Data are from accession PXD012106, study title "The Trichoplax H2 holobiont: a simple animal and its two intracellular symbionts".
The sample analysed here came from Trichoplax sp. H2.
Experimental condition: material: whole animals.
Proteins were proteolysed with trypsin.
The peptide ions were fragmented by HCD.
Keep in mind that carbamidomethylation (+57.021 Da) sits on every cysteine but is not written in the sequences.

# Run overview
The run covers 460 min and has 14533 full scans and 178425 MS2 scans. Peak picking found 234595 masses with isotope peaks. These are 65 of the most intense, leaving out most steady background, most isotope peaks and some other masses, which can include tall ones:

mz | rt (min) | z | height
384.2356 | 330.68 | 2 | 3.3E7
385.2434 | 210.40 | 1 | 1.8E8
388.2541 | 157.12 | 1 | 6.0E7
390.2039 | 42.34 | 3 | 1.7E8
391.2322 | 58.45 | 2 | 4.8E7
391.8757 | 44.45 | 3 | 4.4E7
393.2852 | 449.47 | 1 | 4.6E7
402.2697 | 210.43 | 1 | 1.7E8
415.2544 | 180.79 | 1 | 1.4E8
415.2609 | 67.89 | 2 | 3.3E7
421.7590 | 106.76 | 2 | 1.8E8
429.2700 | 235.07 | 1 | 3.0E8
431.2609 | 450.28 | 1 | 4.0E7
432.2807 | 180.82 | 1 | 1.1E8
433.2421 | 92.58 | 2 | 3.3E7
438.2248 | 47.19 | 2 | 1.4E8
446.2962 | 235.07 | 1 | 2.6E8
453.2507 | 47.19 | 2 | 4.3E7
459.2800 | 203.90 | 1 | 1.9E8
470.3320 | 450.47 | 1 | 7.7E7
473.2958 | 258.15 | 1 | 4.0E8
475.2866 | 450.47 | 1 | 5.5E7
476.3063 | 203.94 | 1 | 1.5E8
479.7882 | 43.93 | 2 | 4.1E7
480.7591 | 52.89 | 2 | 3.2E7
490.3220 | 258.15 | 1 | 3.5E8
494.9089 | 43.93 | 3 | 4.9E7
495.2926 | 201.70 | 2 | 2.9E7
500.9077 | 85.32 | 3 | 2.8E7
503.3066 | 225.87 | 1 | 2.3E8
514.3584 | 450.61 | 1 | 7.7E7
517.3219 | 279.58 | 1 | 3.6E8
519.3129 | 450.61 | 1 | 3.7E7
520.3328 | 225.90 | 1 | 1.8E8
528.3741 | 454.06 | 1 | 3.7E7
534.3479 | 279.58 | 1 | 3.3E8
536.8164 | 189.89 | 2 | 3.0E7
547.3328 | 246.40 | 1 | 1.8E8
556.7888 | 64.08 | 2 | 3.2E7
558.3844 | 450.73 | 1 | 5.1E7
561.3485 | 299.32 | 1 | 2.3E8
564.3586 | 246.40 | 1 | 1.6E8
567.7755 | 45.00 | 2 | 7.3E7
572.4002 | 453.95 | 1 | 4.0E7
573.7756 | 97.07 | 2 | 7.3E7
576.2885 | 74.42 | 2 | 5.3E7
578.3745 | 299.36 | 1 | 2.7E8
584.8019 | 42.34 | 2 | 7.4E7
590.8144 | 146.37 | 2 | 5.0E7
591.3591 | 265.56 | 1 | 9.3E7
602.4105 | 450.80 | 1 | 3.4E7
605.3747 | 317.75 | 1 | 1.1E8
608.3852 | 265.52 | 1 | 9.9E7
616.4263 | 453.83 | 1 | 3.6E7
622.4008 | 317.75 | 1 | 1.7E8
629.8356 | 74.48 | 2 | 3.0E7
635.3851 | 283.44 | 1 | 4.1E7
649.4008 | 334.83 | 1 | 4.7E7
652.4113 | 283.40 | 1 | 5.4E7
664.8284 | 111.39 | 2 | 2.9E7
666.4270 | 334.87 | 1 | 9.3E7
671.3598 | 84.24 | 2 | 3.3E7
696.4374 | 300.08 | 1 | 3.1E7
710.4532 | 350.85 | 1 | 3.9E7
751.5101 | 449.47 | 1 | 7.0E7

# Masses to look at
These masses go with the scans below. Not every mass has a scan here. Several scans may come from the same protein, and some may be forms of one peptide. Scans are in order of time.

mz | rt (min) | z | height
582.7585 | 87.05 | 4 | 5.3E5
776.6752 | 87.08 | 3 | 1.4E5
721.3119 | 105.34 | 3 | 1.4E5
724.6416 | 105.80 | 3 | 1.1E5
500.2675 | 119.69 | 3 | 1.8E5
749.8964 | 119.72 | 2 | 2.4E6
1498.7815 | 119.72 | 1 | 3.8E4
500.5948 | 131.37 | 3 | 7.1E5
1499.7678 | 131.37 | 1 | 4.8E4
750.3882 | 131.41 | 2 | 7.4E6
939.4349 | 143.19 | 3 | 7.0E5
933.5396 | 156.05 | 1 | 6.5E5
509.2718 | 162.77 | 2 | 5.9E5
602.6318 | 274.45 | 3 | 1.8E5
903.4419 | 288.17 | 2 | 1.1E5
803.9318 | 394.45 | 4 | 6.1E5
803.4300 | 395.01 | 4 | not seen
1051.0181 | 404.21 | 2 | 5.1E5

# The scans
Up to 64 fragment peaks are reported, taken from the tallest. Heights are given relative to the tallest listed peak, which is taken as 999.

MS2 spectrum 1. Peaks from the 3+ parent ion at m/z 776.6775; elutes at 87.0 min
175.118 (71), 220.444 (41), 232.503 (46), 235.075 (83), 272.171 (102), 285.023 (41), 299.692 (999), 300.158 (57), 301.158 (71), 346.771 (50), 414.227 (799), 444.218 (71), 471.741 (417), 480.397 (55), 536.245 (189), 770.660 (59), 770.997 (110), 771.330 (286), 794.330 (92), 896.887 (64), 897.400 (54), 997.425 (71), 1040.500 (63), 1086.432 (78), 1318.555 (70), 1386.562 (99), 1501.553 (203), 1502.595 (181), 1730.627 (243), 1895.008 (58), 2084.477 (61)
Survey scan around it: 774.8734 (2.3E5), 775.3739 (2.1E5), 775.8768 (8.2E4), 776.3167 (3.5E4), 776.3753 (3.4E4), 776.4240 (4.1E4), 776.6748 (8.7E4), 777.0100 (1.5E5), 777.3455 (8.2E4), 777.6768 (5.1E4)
Fragment ions: 175.118: y1 +R | 272.171: y2 +P | 299.692: y5^2 +IGR | 414.227: y8^2 +GGD | 471.741: y9^2 +D | 896.887: y16^2 | 536.245: b4 | 794.330: b6 +EE | 1086.432: b8 +YE | 1730.627: b15 | 770.997: precursor-NH3^3 | 771.330: precursor-NH3^3 M+1
Best hit: RYTDEEYENADDGGDIGRPR
Certainty: 90%
From: CSD domain-containing protein (TRIADDRAFT_64023, B3RZU4, Trichoplax adhaerens)

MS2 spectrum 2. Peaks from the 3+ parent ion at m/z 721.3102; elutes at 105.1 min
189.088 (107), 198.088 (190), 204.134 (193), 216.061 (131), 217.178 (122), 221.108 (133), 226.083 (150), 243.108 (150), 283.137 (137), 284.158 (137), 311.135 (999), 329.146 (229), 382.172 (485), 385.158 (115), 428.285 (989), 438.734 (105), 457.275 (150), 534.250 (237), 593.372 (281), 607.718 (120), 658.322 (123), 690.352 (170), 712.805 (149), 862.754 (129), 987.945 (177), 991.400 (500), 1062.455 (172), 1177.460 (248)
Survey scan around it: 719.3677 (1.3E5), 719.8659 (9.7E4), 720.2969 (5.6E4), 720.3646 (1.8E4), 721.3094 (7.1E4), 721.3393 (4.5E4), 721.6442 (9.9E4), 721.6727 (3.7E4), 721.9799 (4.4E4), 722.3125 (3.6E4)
Fragment ions: 204.134: y2 +GK | 534.250: y5 +SNE | 991.400: y10 | 1062.455: y11 +A | 1177.460: y12 +D | 329.146: b3 +[Acetyl]-ANT | 311.135: b3-H2O | 382.172: b4-H2O | 243.108: internal-QN
Best hit: [Acetyl]-ANTATEQNIDAGNGNDSNEGK
Certainty: 90%
From: CSD domain-containing protein (TRIADDRAFT_64023, B3RZU4, Trichoplax adhaerens)

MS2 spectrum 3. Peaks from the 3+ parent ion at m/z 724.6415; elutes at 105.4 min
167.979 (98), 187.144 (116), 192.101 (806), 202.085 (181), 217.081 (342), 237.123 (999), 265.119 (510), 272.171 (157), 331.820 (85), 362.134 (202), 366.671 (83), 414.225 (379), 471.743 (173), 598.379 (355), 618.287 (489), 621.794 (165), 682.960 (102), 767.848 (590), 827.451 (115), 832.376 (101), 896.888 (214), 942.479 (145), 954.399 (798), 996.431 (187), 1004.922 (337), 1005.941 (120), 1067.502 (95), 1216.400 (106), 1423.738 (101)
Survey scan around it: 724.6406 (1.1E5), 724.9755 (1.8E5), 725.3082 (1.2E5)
Compared with scan 1, the neutral mass is about 156.11 Da lighter. The peaks in common include that scan's y2, y8^2, y9^2 and y16^2.
Fragment ions: 272.171: y2 +PR | 598.379: y5 +IGR | 827.451: y8 +GGD | 414.225: y8^2 | 942.479: y9 +D | 471.743: y9^2 | 621.794: y12^2 +NAD | 767.848: y14^2 +YE | 832.376: y15^2 +E | 896.888: y16^2 +E | 954.399: y17^2 +D | 1004.922: y18^2 +T | 265.119: b2 +YT | 996.431: y18-NH3^2 | 362.134: b3-H2O | 237.123: a2 | 217.081: internal-TD
Best hit: YTDEEYENADDGGDIGRPR
Certainty: 99%
From: CSD domain-containing protein (TRIADDRAFT_64023, B3RZU4, Trichoplax adhaerens)

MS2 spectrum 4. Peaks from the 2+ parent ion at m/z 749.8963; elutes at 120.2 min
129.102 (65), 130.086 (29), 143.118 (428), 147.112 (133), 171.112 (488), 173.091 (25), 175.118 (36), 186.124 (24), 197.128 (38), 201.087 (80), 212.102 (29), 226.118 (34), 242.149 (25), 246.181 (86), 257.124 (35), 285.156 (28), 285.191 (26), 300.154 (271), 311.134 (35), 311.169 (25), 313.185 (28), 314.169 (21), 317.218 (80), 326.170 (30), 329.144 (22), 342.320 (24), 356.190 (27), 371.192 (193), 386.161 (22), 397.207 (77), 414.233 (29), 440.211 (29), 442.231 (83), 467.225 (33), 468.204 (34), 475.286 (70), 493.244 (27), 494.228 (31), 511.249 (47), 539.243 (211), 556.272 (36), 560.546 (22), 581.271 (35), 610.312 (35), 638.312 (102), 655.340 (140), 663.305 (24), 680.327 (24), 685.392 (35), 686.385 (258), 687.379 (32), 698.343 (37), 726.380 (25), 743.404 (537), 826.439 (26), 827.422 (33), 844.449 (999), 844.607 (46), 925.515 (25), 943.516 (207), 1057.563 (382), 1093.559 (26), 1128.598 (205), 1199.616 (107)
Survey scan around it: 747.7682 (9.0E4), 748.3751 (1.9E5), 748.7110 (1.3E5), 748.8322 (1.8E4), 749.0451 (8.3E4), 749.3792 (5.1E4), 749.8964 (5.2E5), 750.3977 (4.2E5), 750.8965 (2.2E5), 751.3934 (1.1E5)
Fragment ions: 147.112: y1 +K | 246.181: y2 +V | 317.218: y3 +A | 475.286: y5 +GT | 686.385: y7 +PN | 743.404: y8 +G | 844.449: y9 +T | 943.516: y10 +V | 1057.563: y11 +N | 1128.598: y12 +A | 171.112: b2 +GL | 300.154: b3 +E | 371.192: b4 +A | 442.231: b5 +A | 556.272: b6 +N | 655.340: b7 +V | 129.102: y1-H2O | 130.086: y1-NH3 | 726.380: y8-NH3 | 826.439: y9-H2O | 827.422: y9-NH3 | 925.515: y10-H2O | 539.243: b6-NH3 | 638.312: b7-NH3 | 143.118: a2 | 414.233: a5 | 173.091: internal-TA | 201.087: internal-EA | 212.102: internal-PN | 257.124: internal-AAN | 285.156: internal-ANV | 314.169: internal-LEA | 356.190: internal-AANV
Best hit: GLEAANVTGPNGTAVK
Certainty: 99%
From: CSD domain-containing protein (TRIADDRAFT_64023, B3RZU4, Trichoplax adhaerens)

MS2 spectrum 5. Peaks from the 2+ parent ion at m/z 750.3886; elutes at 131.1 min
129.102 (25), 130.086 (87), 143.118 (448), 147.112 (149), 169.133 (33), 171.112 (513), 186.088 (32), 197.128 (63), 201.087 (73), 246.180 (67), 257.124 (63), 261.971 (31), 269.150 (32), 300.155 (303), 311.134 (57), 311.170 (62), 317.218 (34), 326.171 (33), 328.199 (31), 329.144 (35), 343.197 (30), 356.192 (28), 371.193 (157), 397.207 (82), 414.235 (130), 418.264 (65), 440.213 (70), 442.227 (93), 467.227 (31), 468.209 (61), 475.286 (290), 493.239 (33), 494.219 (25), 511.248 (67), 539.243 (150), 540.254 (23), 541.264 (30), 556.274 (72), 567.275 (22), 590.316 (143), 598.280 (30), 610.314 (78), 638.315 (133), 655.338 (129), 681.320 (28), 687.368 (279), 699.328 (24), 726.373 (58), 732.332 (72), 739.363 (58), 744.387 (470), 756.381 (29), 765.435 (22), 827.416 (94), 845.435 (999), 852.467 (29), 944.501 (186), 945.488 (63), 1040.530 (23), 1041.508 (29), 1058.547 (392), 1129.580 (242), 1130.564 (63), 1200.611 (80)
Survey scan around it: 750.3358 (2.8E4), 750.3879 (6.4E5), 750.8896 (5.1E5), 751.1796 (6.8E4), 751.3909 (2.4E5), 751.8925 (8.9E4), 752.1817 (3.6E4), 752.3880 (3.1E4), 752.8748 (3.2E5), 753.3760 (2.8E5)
Relative to scan 4, the neutral mass is about 0.98 Da heavier. Shared peaks include that scan's b4, b5, b6, b7, y1, y2, y3 and y5. Shifted by that mass: scan 4's y7 to 687.368, y8 to 744.387, y9 to 845.435, y10 to 944.501, y11 to 1058.547.
Fragment ions: 147.112: y1 +K | 246.180: y2 +V | 317.218: y3 +A | 418.264: y4 +T | 475.286: y5 +G | 590.316: y6 +N[Deamidated] | 687.368: y7 +P | 744.387: y8 +G | 845.435: y9 +T | 944.501: y10 +V | 1058.547: y11 +N | 1129.580: y12 +A | 1200.611: y13 +A | 171.112: b2 +GL | 300.155: b3 +E | 371.193: b4 +A | 442.227: b5 +A | 556.274: b6 +N | 655.338: b7 +V | 756.381: b8 +T | 129.102: y1-H2O | 130.086: y1-NH3 | 726.373: y8-H2O | 827.416: y9-H2O | 1040.530: y11-H2O | 1041.508: y11-NH3 | 539.243: b6-NH3 | 638.315: b7-NH3 | 739.363: b8-NH3 | 143.118: a2 | 343.197: a4 | 414.235: a5 | 186.088: internal-AN | 201.087: internal-EA | 257.124: internal-AAN | 356.192: internal-AANV | 541.264: internal-PN[Deamidated]GTAV
Best hit: GLEAANVTGPN[Deamidated]GTAVK
Certainty: 99%
From: CSD domain-containing protein (TRIADDRAFT_64023, B3RZU4, Trichoplax adhaerens)

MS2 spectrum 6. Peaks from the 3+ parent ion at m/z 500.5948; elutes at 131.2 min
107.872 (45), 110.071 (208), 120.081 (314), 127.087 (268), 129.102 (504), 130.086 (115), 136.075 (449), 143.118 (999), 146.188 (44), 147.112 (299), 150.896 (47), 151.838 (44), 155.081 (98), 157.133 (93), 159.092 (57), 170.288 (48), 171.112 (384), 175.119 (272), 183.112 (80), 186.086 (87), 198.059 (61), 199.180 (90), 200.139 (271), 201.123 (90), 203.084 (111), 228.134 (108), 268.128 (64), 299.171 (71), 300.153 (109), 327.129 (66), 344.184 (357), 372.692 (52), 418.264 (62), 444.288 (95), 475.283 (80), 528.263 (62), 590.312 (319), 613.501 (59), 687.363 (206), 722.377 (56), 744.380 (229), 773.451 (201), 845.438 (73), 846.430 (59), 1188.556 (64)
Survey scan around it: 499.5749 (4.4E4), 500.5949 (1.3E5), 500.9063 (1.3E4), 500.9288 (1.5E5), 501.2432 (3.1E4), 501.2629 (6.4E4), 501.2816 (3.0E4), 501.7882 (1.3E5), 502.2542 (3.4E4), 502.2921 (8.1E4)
Same neutral mass as scan 5, in a different charge state and at about the same time. The peaks in common include scan 5's b3, y1, y4, y5, y6, y7, y8 and y9.
Fragment ions: 147.112: y1 +K | 418.264: y4 +TAV | 475.283: y5 +G | 590.312: y6 +N[Deamidated] | 687.363: y7 +P | 344.184: y7^2 | 744.380: y8 +G | 372.692: y8^2 | 845.438: y9 +T | 171.112: b2 +GL | 300.153: b3 +E | 129.102: y1-H2O | 130.086: y1-NH3 | 201.123: y4-NH3^2 | 143.118: a2 | 127.087: internal-GP-CO | 155.081: internal-GP | 186.086: internal-AN | 327.129: internal-GPN[Deamidated]G
Best hit: GLEAANVTGPN[Deamidated]GTAVK
Certainty: 98%
From: CSD domain-containing protein (TRIADDRAFT_64023, B3RZU4, Trichoplax adhaerens)

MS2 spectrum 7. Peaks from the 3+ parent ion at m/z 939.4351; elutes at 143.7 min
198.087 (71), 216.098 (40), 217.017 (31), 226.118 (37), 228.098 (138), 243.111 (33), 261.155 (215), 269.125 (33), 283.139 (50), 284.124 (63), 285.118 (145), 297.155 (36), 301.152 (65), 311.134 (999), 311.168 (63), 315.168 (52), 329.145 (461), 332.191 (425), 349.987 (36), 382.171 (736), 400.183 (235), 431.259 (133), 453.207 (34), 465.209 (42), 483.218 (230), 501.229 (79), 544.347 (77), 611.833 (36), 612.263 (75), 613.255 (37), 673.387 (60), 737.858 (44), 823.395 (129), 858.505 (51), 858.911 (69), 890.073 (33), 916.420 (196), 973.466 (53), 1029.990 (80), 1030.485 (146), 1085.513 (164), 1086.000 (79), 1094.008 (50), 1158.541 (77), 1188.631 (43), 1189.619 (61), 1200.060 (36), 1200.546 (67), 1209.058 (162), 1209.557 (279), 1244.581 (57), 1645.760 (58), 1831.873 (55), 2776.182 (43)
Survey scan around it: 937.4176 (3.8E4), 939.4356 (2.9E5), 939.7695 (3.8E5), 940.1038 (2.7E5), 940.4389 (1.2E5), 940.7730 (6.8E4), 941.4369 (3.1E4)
Relative to scan 2, the neutral mass is about 654.37 Da heavier. The peaks in common include that scan's b3. Moved by the same mass: scan 2's y2 to 858.505 (y8 here), y5 to 1188.631 (y11 here), y10 to 1645.760 (y16 here).
Fragment ions: 261.155: y2 +NK | 332.191: y3 +A | 431.259: y4 +V | 544.347: y5 +L | 673.387: y6 +E | 858.505: y8 +GK | 1188.631: y11 +SNE | 737.858: y14^2 +GND | 1645.760: y16 +GN | 823.395: y16^2 | 858.911: y17^2 +A | 916.420: y18^2 +D | 1029.990: y20^2 +NI | 1094.008: y21^2 +Q | 1158.541: y22^2 +E | 1209.058: y23^2 +T | 1244.581: y24^2 +A | 228.098: b2 +[Acetyl]-AN | 329.145: b3 +T | 400.183: b4 +A | 501.229: b5 +T | 315.168: y3-NH3 | 1085.513: y21-NH3^2 | 1200.060: y23-H2O^2 | 1200.546: y23-NH3^2 | 311.134: b3-H2O | 382.171: b4-H2O | 483.218: b5-H2O | 612.263: b6-H2O | 613.255: b6-NH3 | 301.152: a3 | 198.087: internal-NT-H2O | 216.098: internal-NT | 1030.485: y20^2 M+1 | 1209.557: y23^2 M+1
Best hit: [Acetyl]-ANTATEQNIDAGNGNDSNEGKELVANK
Certainty: 99%
From: CSD domain-containing protein (TRIADDRAFT_64023, B3RZU4, Trichoplax adhaerens)

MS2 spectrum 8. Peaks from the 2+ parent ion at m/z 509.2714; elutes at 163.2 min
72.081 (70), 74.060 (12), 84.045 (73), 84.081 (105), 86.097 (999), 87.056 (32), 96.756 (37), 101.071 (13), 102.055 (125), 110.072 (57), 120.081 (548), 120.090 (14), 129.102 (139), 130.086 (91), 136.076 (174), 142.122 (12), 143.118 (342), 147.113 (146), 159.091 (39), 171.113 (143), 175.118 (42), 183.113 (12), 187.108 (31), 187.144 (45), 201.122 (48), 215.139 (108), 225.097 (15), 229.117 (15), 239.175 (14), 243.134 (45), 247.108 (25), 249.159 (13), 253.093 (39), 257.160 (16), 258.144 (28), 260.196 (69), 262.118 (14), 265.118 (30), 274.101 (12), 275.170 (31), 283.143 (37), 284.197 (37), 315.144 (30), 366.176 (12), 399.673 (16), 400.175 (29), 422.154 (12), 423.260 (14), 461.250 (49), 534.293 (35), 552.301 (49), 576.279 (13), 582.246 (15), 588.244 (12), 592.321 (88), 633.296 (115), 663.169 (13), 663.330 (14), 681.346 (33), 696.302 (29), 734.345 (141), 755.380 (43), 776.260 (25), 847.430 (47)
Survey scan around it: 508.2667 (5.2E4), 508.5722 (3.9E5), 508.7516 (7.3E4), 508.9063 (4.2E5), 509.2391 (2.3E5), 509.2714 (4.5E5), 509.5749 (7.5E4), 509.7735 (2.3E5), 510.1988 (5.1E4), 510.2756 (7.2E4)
Fragment ions: 147.113: y1 +K | 275.170: y2 +Q | 461.250: y3 +W | 576.279: y4 +D | 633.296: y5 +G | 734.345: y6 +T | 847.430: y7 +L | 171.113: b2 +GL | 284.197: b3 +L | 129.102: y1-H2O | 130.086: y1-NH3 | 257.160: y2-H2O | 258.144: y2-NH3 | 143.118: a2 | 187.144: internal-LT-CO | 215.139: internal-LT | 274.101: internal-TGD | 315.144: internal-WQ | 74.060: immonium T | 84.045: immonium Q-NH3 | 84.081: immonium K-NH3 | 86.097: immonium L/I | 101.071: immonium Q | 159.091: immonium W
Best hit: GLLTGDWQK
Certainty: 99%
From: Phosphatidylinositol transfer protein N-terminal domain-containing protein (TRIADDRAFT_59214, B3S566, Trichoplax adhaerens)
Looks chimeric with: LDHSENFEEYLK [z=3] - 229.117: b2 | 260.196: y2 | 366.176: b3 | 423.260: y3 | 552.301: y4 | 681.346: y5

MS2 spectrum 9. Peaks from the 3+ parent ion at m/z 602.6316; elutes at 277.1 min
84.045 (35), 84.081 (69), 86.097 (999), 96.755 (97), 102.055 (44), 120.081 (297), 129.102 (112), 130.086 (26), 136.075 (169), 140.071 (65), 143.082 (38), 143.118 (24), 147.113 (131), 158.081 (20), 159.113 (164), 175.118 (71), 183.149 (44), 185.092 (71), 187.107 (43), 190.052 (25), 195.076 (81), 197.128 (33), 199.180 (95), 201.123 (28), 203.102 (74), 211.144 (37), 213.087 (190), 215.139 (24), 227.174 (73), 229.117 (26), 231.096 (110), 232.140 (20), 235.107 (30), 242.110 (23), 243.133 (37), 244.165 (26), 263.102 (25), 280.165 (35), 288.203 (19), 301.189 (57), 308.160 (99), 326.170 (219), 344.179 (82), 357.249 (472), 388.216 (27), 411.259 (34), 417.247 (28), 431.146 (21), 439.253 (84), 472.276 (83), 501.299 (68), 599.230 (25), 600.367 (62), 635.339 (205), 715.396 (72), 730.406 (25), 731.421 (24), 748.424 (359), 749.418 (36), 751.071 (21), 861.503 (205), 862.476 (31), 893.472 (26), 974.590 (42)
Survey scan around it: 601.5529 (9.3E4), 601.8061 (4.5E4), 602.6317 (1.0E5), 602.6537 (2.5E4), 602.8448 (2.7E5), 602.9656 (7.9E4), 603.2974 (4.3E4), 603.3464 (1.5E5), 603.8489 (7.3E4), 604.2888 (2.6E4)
Fragment ions: 147.113: y1 +K | 244.165: y2 +P | 301.189: y3 +G | 388.216: y4 +S | 501.299: y5 +L | 600.367: y6 +V | 715.396: y7 +D | 862.476: y8 +F | 187.107: b2 +SV | 129.102: y1-H2O | 130.086: y1-NH3 | 599.230: b6-H2O | 159.113: a2 | 242.110: internal-SGP | 84.045: immonium E-H2O | 84.081: immonium K-NH3 | 86.097: immonium L/I | 102.055: immonium E | 120.081: immonium F
Best hit: SVGDEEVVEFDVLSGPK
Certainty: 99%
From: CSD domain-containing protein (TRIADDRAFT_64023, B3RZU4, Trichoplax adhaerens)
Looks chimeric with: ETLLLYDPLK [z=2] - 231.096: b2 | 344.179: b3 | 357.249: y3 | 472.276: y4 | 635.339: y5 | 748.424: y6 | 861.503: y7 | 974.590: y8

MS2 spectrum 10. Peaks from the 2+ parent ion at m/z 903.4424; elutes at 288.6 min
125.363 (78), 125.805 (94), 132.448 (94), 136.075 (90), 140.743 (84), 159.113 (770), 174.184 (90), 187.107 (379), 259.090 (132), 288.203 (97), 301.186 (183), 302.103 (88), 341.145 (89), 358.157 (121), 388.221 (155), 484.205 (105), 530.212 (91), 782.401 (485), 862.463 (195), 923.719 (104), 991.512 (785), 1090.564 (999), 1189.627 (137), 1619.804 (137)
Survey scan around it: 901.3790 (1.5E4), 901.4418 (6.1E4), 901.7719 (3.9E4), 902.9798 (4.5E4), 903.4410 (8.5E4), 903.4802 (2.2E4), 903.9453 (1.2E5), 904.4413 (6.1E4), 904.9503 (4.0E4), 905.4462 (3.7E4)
Same neutral mass as scan 9, in a different charge state, but 11 min later. Shared peaks include scan 9's b2, y3, y4 and y8.
Fragment ions: 301.186: y3 +GPK | 388.221: y4 +S | 862.463: y8 | 991.512: y9 +E | 1090.564: y10 +V | 1189.627: y11 +V | 1619.804: y15 | 187.107: b2 +SV | 341.145: b4-H2O | 159.113: a2 | 259.090: internal-EE | 358.157: internal-EEV
Best hit: SVGDEEVVEFDVLSGPK
Certainty: 90%
From: CSD domain-containing protein (TRIADDRAFT_64023, B3RZU4, Trichoplax adhaerens)

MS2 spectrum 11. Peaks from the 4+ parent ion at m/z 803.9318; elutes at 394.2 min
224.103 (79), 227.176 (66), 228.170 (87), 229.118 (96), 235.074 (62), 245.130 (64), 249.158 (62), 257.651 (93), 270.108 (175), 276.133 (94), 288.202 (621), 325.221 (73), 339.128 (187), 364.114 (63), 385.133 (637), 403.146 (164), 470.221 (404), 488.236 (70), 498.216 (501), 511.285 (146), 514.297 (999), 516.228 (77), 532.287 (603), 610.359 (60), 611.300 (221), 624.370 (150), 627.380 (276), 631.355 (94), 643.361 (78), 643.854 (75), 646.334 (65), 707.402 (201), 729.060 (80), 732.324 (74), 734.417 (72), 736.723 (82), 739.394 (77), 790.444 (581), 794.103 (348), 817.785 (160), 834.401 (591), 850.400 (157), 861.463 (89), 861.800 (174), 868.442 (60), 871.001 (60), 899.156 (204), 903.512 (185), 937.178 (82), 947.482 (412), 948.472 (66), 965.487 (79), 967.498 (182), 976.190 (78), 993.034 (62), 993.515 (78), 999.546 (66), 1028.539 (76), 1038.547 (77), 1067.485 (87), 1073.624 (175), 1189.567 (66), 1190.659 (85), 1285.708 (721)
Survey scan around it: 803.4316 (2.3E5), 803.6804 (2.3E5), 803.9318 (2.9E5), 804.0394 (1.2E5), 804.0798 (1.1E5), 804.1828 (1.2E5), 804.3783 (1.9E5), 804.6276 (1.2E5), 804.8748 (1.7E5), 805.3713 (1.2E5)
Fragment ions: 288.202: y2 +IR | 514.297: y4 +PE | 257.651: y4^2 | 627.380: y5 +L | 790.444: y6 +Y | 903.512: y7 +L | 1073.624: y9 +GL | 1285.708: y11 +PD | 643.361: y11^2 | 707.402: y12^2 +K | 871.001: y15^2 +VEV | 993.034: y17^2 +ED | 1028.539: y18^2 +A | 1190.659: y21^2 +PVK | 794.103: y21^3 | 817.785: y22^3 +A | 861.463: y23^3 +M | 899.156: y24^3 +L | 403.146: b4 | 516.228: b5 +I | 610.359: y5-NH3 | 270.108: b3-H2O | 385.133: b4-H2O | 498.216: b5-H2O | 611.300: b6-H2O | 488.236: a5 | 227.176: internal-IL | 228.170: internal-VK | 229.118: internal-DI | 245.130: internal-LM | 325.221: internal-PVK | 861.800: y23^3 M+1
Best hit: ESADILMAPVKAEDVEVKPDGLLYLPEIR picked at isotope +2
Certainty: 99%
From: Mitochondrial genome maintenance protein MGM101 (TRIADDRAFT_55661, B3RVI1, Trichoplax adhaerens)

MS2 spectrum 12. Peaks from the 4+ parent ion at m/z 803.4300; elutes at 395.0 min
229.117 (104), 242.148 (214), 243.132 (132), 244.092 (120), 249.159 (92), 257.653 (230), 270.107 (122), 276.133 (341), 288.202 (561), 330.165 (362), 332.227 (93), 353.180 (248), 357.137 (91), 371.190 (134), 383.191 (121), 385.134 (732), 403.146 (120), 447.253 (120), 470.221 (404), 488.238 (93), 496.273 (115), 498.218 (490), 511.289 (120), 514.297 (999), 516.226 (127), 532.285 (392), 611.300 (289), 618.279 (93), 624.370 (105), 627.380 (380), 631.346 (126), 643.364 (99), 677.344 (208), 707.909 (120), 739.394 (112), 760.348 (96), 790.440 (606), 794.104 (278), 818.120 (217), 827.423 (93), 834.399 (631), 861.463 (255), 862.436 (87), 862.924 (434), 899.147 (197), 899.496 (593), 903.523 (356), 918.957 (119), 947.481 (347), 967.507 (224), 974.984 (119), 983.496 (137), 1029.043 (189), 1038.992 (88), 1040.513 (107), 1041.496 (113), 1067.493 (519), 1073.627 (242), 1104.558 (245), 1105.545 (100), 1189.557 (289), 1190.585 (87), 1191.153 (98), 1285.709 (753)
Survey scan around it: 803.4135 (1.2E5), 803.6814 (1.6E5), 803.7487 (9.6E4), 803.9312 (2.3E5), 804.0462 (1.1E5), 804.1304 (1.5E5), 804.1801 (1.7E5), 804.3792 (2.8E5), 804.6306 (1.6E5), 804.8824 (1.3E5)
Fragment ions: 288.202: y2 +IR | 514.297: y4 +PE | 257.653: y4^2 | 627.380: y5 +L | 790.440: y6 +Y | 903.523: y7 +L | 1073.627: y9 +GL | 1285.709: y11 +PD | 643.364: y11^2 | 794.104: y21^3 | 861.463: y23^3 +MA | 899.147: y24^3 +L | 403.146: b4 | 516.226: b5 +I | 760.348: b7 +LM | 270.107: b3-H2O | 385.134: b4-H2O | 498.218: b5-H2O | 611.300: b6-H2O | 229.117: internal-DI | 243.132: internal-EI | 383.191: internal-PDGL | 496.273: internal-PDGLL
Best hit: ESADILMAPVKAEDVEVKPDGLLYLPEIR
Certainty: 90%
From: Mitochondrial genome maintenance protein MGM101 (TRIADDRAFT_55661, B3RVI1, Trichoplax adhaerens)

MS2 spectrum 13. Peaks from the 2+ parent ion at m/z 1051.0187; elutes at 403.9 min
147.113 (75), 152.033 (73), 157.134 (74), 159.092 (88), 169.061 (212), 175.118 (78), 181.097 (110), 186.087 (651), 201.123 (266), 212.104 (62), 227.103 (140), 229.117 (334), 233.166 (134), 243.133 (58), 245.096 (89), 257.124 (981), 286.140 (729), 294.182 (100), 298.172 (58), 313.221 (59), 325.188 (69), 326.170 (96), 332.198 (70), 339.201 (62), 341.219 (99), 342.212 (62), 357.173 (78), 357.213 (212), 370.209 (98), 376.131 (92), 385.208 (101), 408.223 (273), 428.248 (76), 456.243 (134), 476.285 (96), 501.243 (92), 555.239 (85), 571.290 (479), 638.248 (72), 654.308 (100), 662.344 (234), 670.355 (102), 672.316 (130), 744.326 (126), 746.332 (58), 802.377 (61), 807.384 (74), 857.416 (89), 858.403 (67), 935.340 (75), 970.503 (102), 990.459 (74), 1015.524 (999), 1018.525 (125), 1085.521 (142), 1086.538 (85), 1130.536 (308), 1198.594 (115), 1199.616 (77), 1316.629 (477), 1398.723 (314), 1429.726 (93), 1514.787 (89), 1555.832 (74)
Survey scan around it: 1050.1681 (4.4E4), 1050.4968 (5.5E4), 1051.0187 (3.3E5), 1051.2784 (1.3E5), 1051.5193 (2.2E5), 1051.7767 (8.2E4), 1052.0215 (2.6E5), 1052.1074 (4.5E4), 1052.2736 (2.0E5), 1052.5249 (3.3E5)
Fragment ions: 147.113: y1 +K | 294.182: y2 +F | 408.223: y3 +N | 571.290: y4 +Y | 670.355: y5 +V | 1015.524: y8 +PTF | 1316.629: y10 +WD | 1429.726: y11 +L | 229.117: b2 +DL | 286.140: b3 +G | 385.208: b4 +V | 456.243: b5 +A | 672.316: b7 +SE | 654.308: b7-H2O | 201.123: a2 | 357.213: a4 | 428.248: a5 | 243.133: internal-EL | 341.219: internal-LGVA | 159.092: immonium W
Best hit: DLGVASELWDPTFVYNFK
Certainty: 99%
From: Mitochondrial genome maintenance protein MGM101 (TRIADDRAFT_55661, B3RVI1, Trichoplax adhaerens)

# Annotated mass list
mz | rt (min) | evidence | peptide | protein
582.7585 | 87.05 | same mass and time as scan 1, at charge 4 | RYTDEEYENADDGGDIGRPR | CSD domain-containing protein (B3RZU4)
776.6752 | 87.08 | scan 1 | RYTDEEYENADDGGDIGRPR | CSD domain-containing protein (B3RZU4)
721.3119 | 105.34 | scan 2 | [Acetyl]-ANTATEQNIDAGNGNDSNEGK | CSD domain-containing protein (B3RZU4)
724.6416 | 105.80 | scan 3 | YTDEEYENADDGGDIGRPR | CSD domain-containing protein (B3RZU4)
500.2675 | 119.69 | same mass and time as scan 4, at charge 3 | GLEAANVTGPNGTAVK | CSD domain-containing protein (B3RZU4)
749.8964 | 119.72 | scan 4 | GLEAANVTGPNGTAVK | CSD domain-containing protein (B3RZU4)
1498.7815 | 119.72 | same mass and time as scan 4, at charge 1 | GLEAANVTGPNGTAVK | CSD domain-containing protein (B3RZU4)
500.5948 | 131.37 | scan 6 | GLEAANVTGPN[Deamidated]GTAVK | CSD domain-containing protein (B3RZU4)
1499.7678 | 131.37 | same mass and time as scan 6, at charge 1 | GLEAANVTGPN[Deamidated]GTAVK | CSD domain-containing protein (B3RZU4)
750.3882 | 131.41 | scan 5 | GLEAANVTGPN[Deamidated]GTAVK | CSD domain-containing protein (B3RZU4)
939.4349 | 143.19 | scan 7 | [Acetyl]-ANTATEQNIDAGNGNDSNEGKELVANK | CSD domain-containing protein (B3RZU4)
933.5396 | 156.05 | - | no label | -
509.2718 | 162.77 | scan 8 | GLLTGDWQK | Phosphatidylinositol transfer protein N-terminal domain-containing protein (B3S566)
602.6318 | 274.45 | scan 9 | SVGDEEVVEFDVLSGPK | CSD domain-containing protein (B3RZU4)
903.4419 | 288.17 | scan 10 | SVGDEEVVEFDVLSGPK | CSD domain-containing protein (B3RZU4)
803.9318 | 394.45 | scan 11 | ESADILMAPVKAEDVEVKPDGLLYLPEIR picked at isotope +2 | Mitochondrial genome maintenance protein MGM101 (B3RVI1)
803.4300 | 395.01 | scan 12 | ESADILMAPVKAEDVEVKPDGLLYLPEIR | Mitochondrial genome maintenance protein MGM101 (B3RVI1)
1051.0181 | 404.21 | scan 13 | DLGVASELWDPTFVYNFK | Mitochondrial genome maintenance protein MGM101 (B3RVI1)

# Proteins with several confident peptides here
- Scans 1, 2, 3, 4, 5, 6, 7, 9 and 10: 6 peptides of CSD domain-containing protein (TRIADDRAFT_64023, B3RZU4, Trichoplax adhaerens). These scans cover residues 2-28, 72-104 and 123-142 of its 279 residues.
- Scans 11, 12 and 13: 2 peptides of Mitochondrial genome maintenance protein MGM101 (TRIADDRAFT_55661, B3RVI1, Trichoplax adhaerens). These scans cover residues 71-99 and 182-199 of its 242 residues.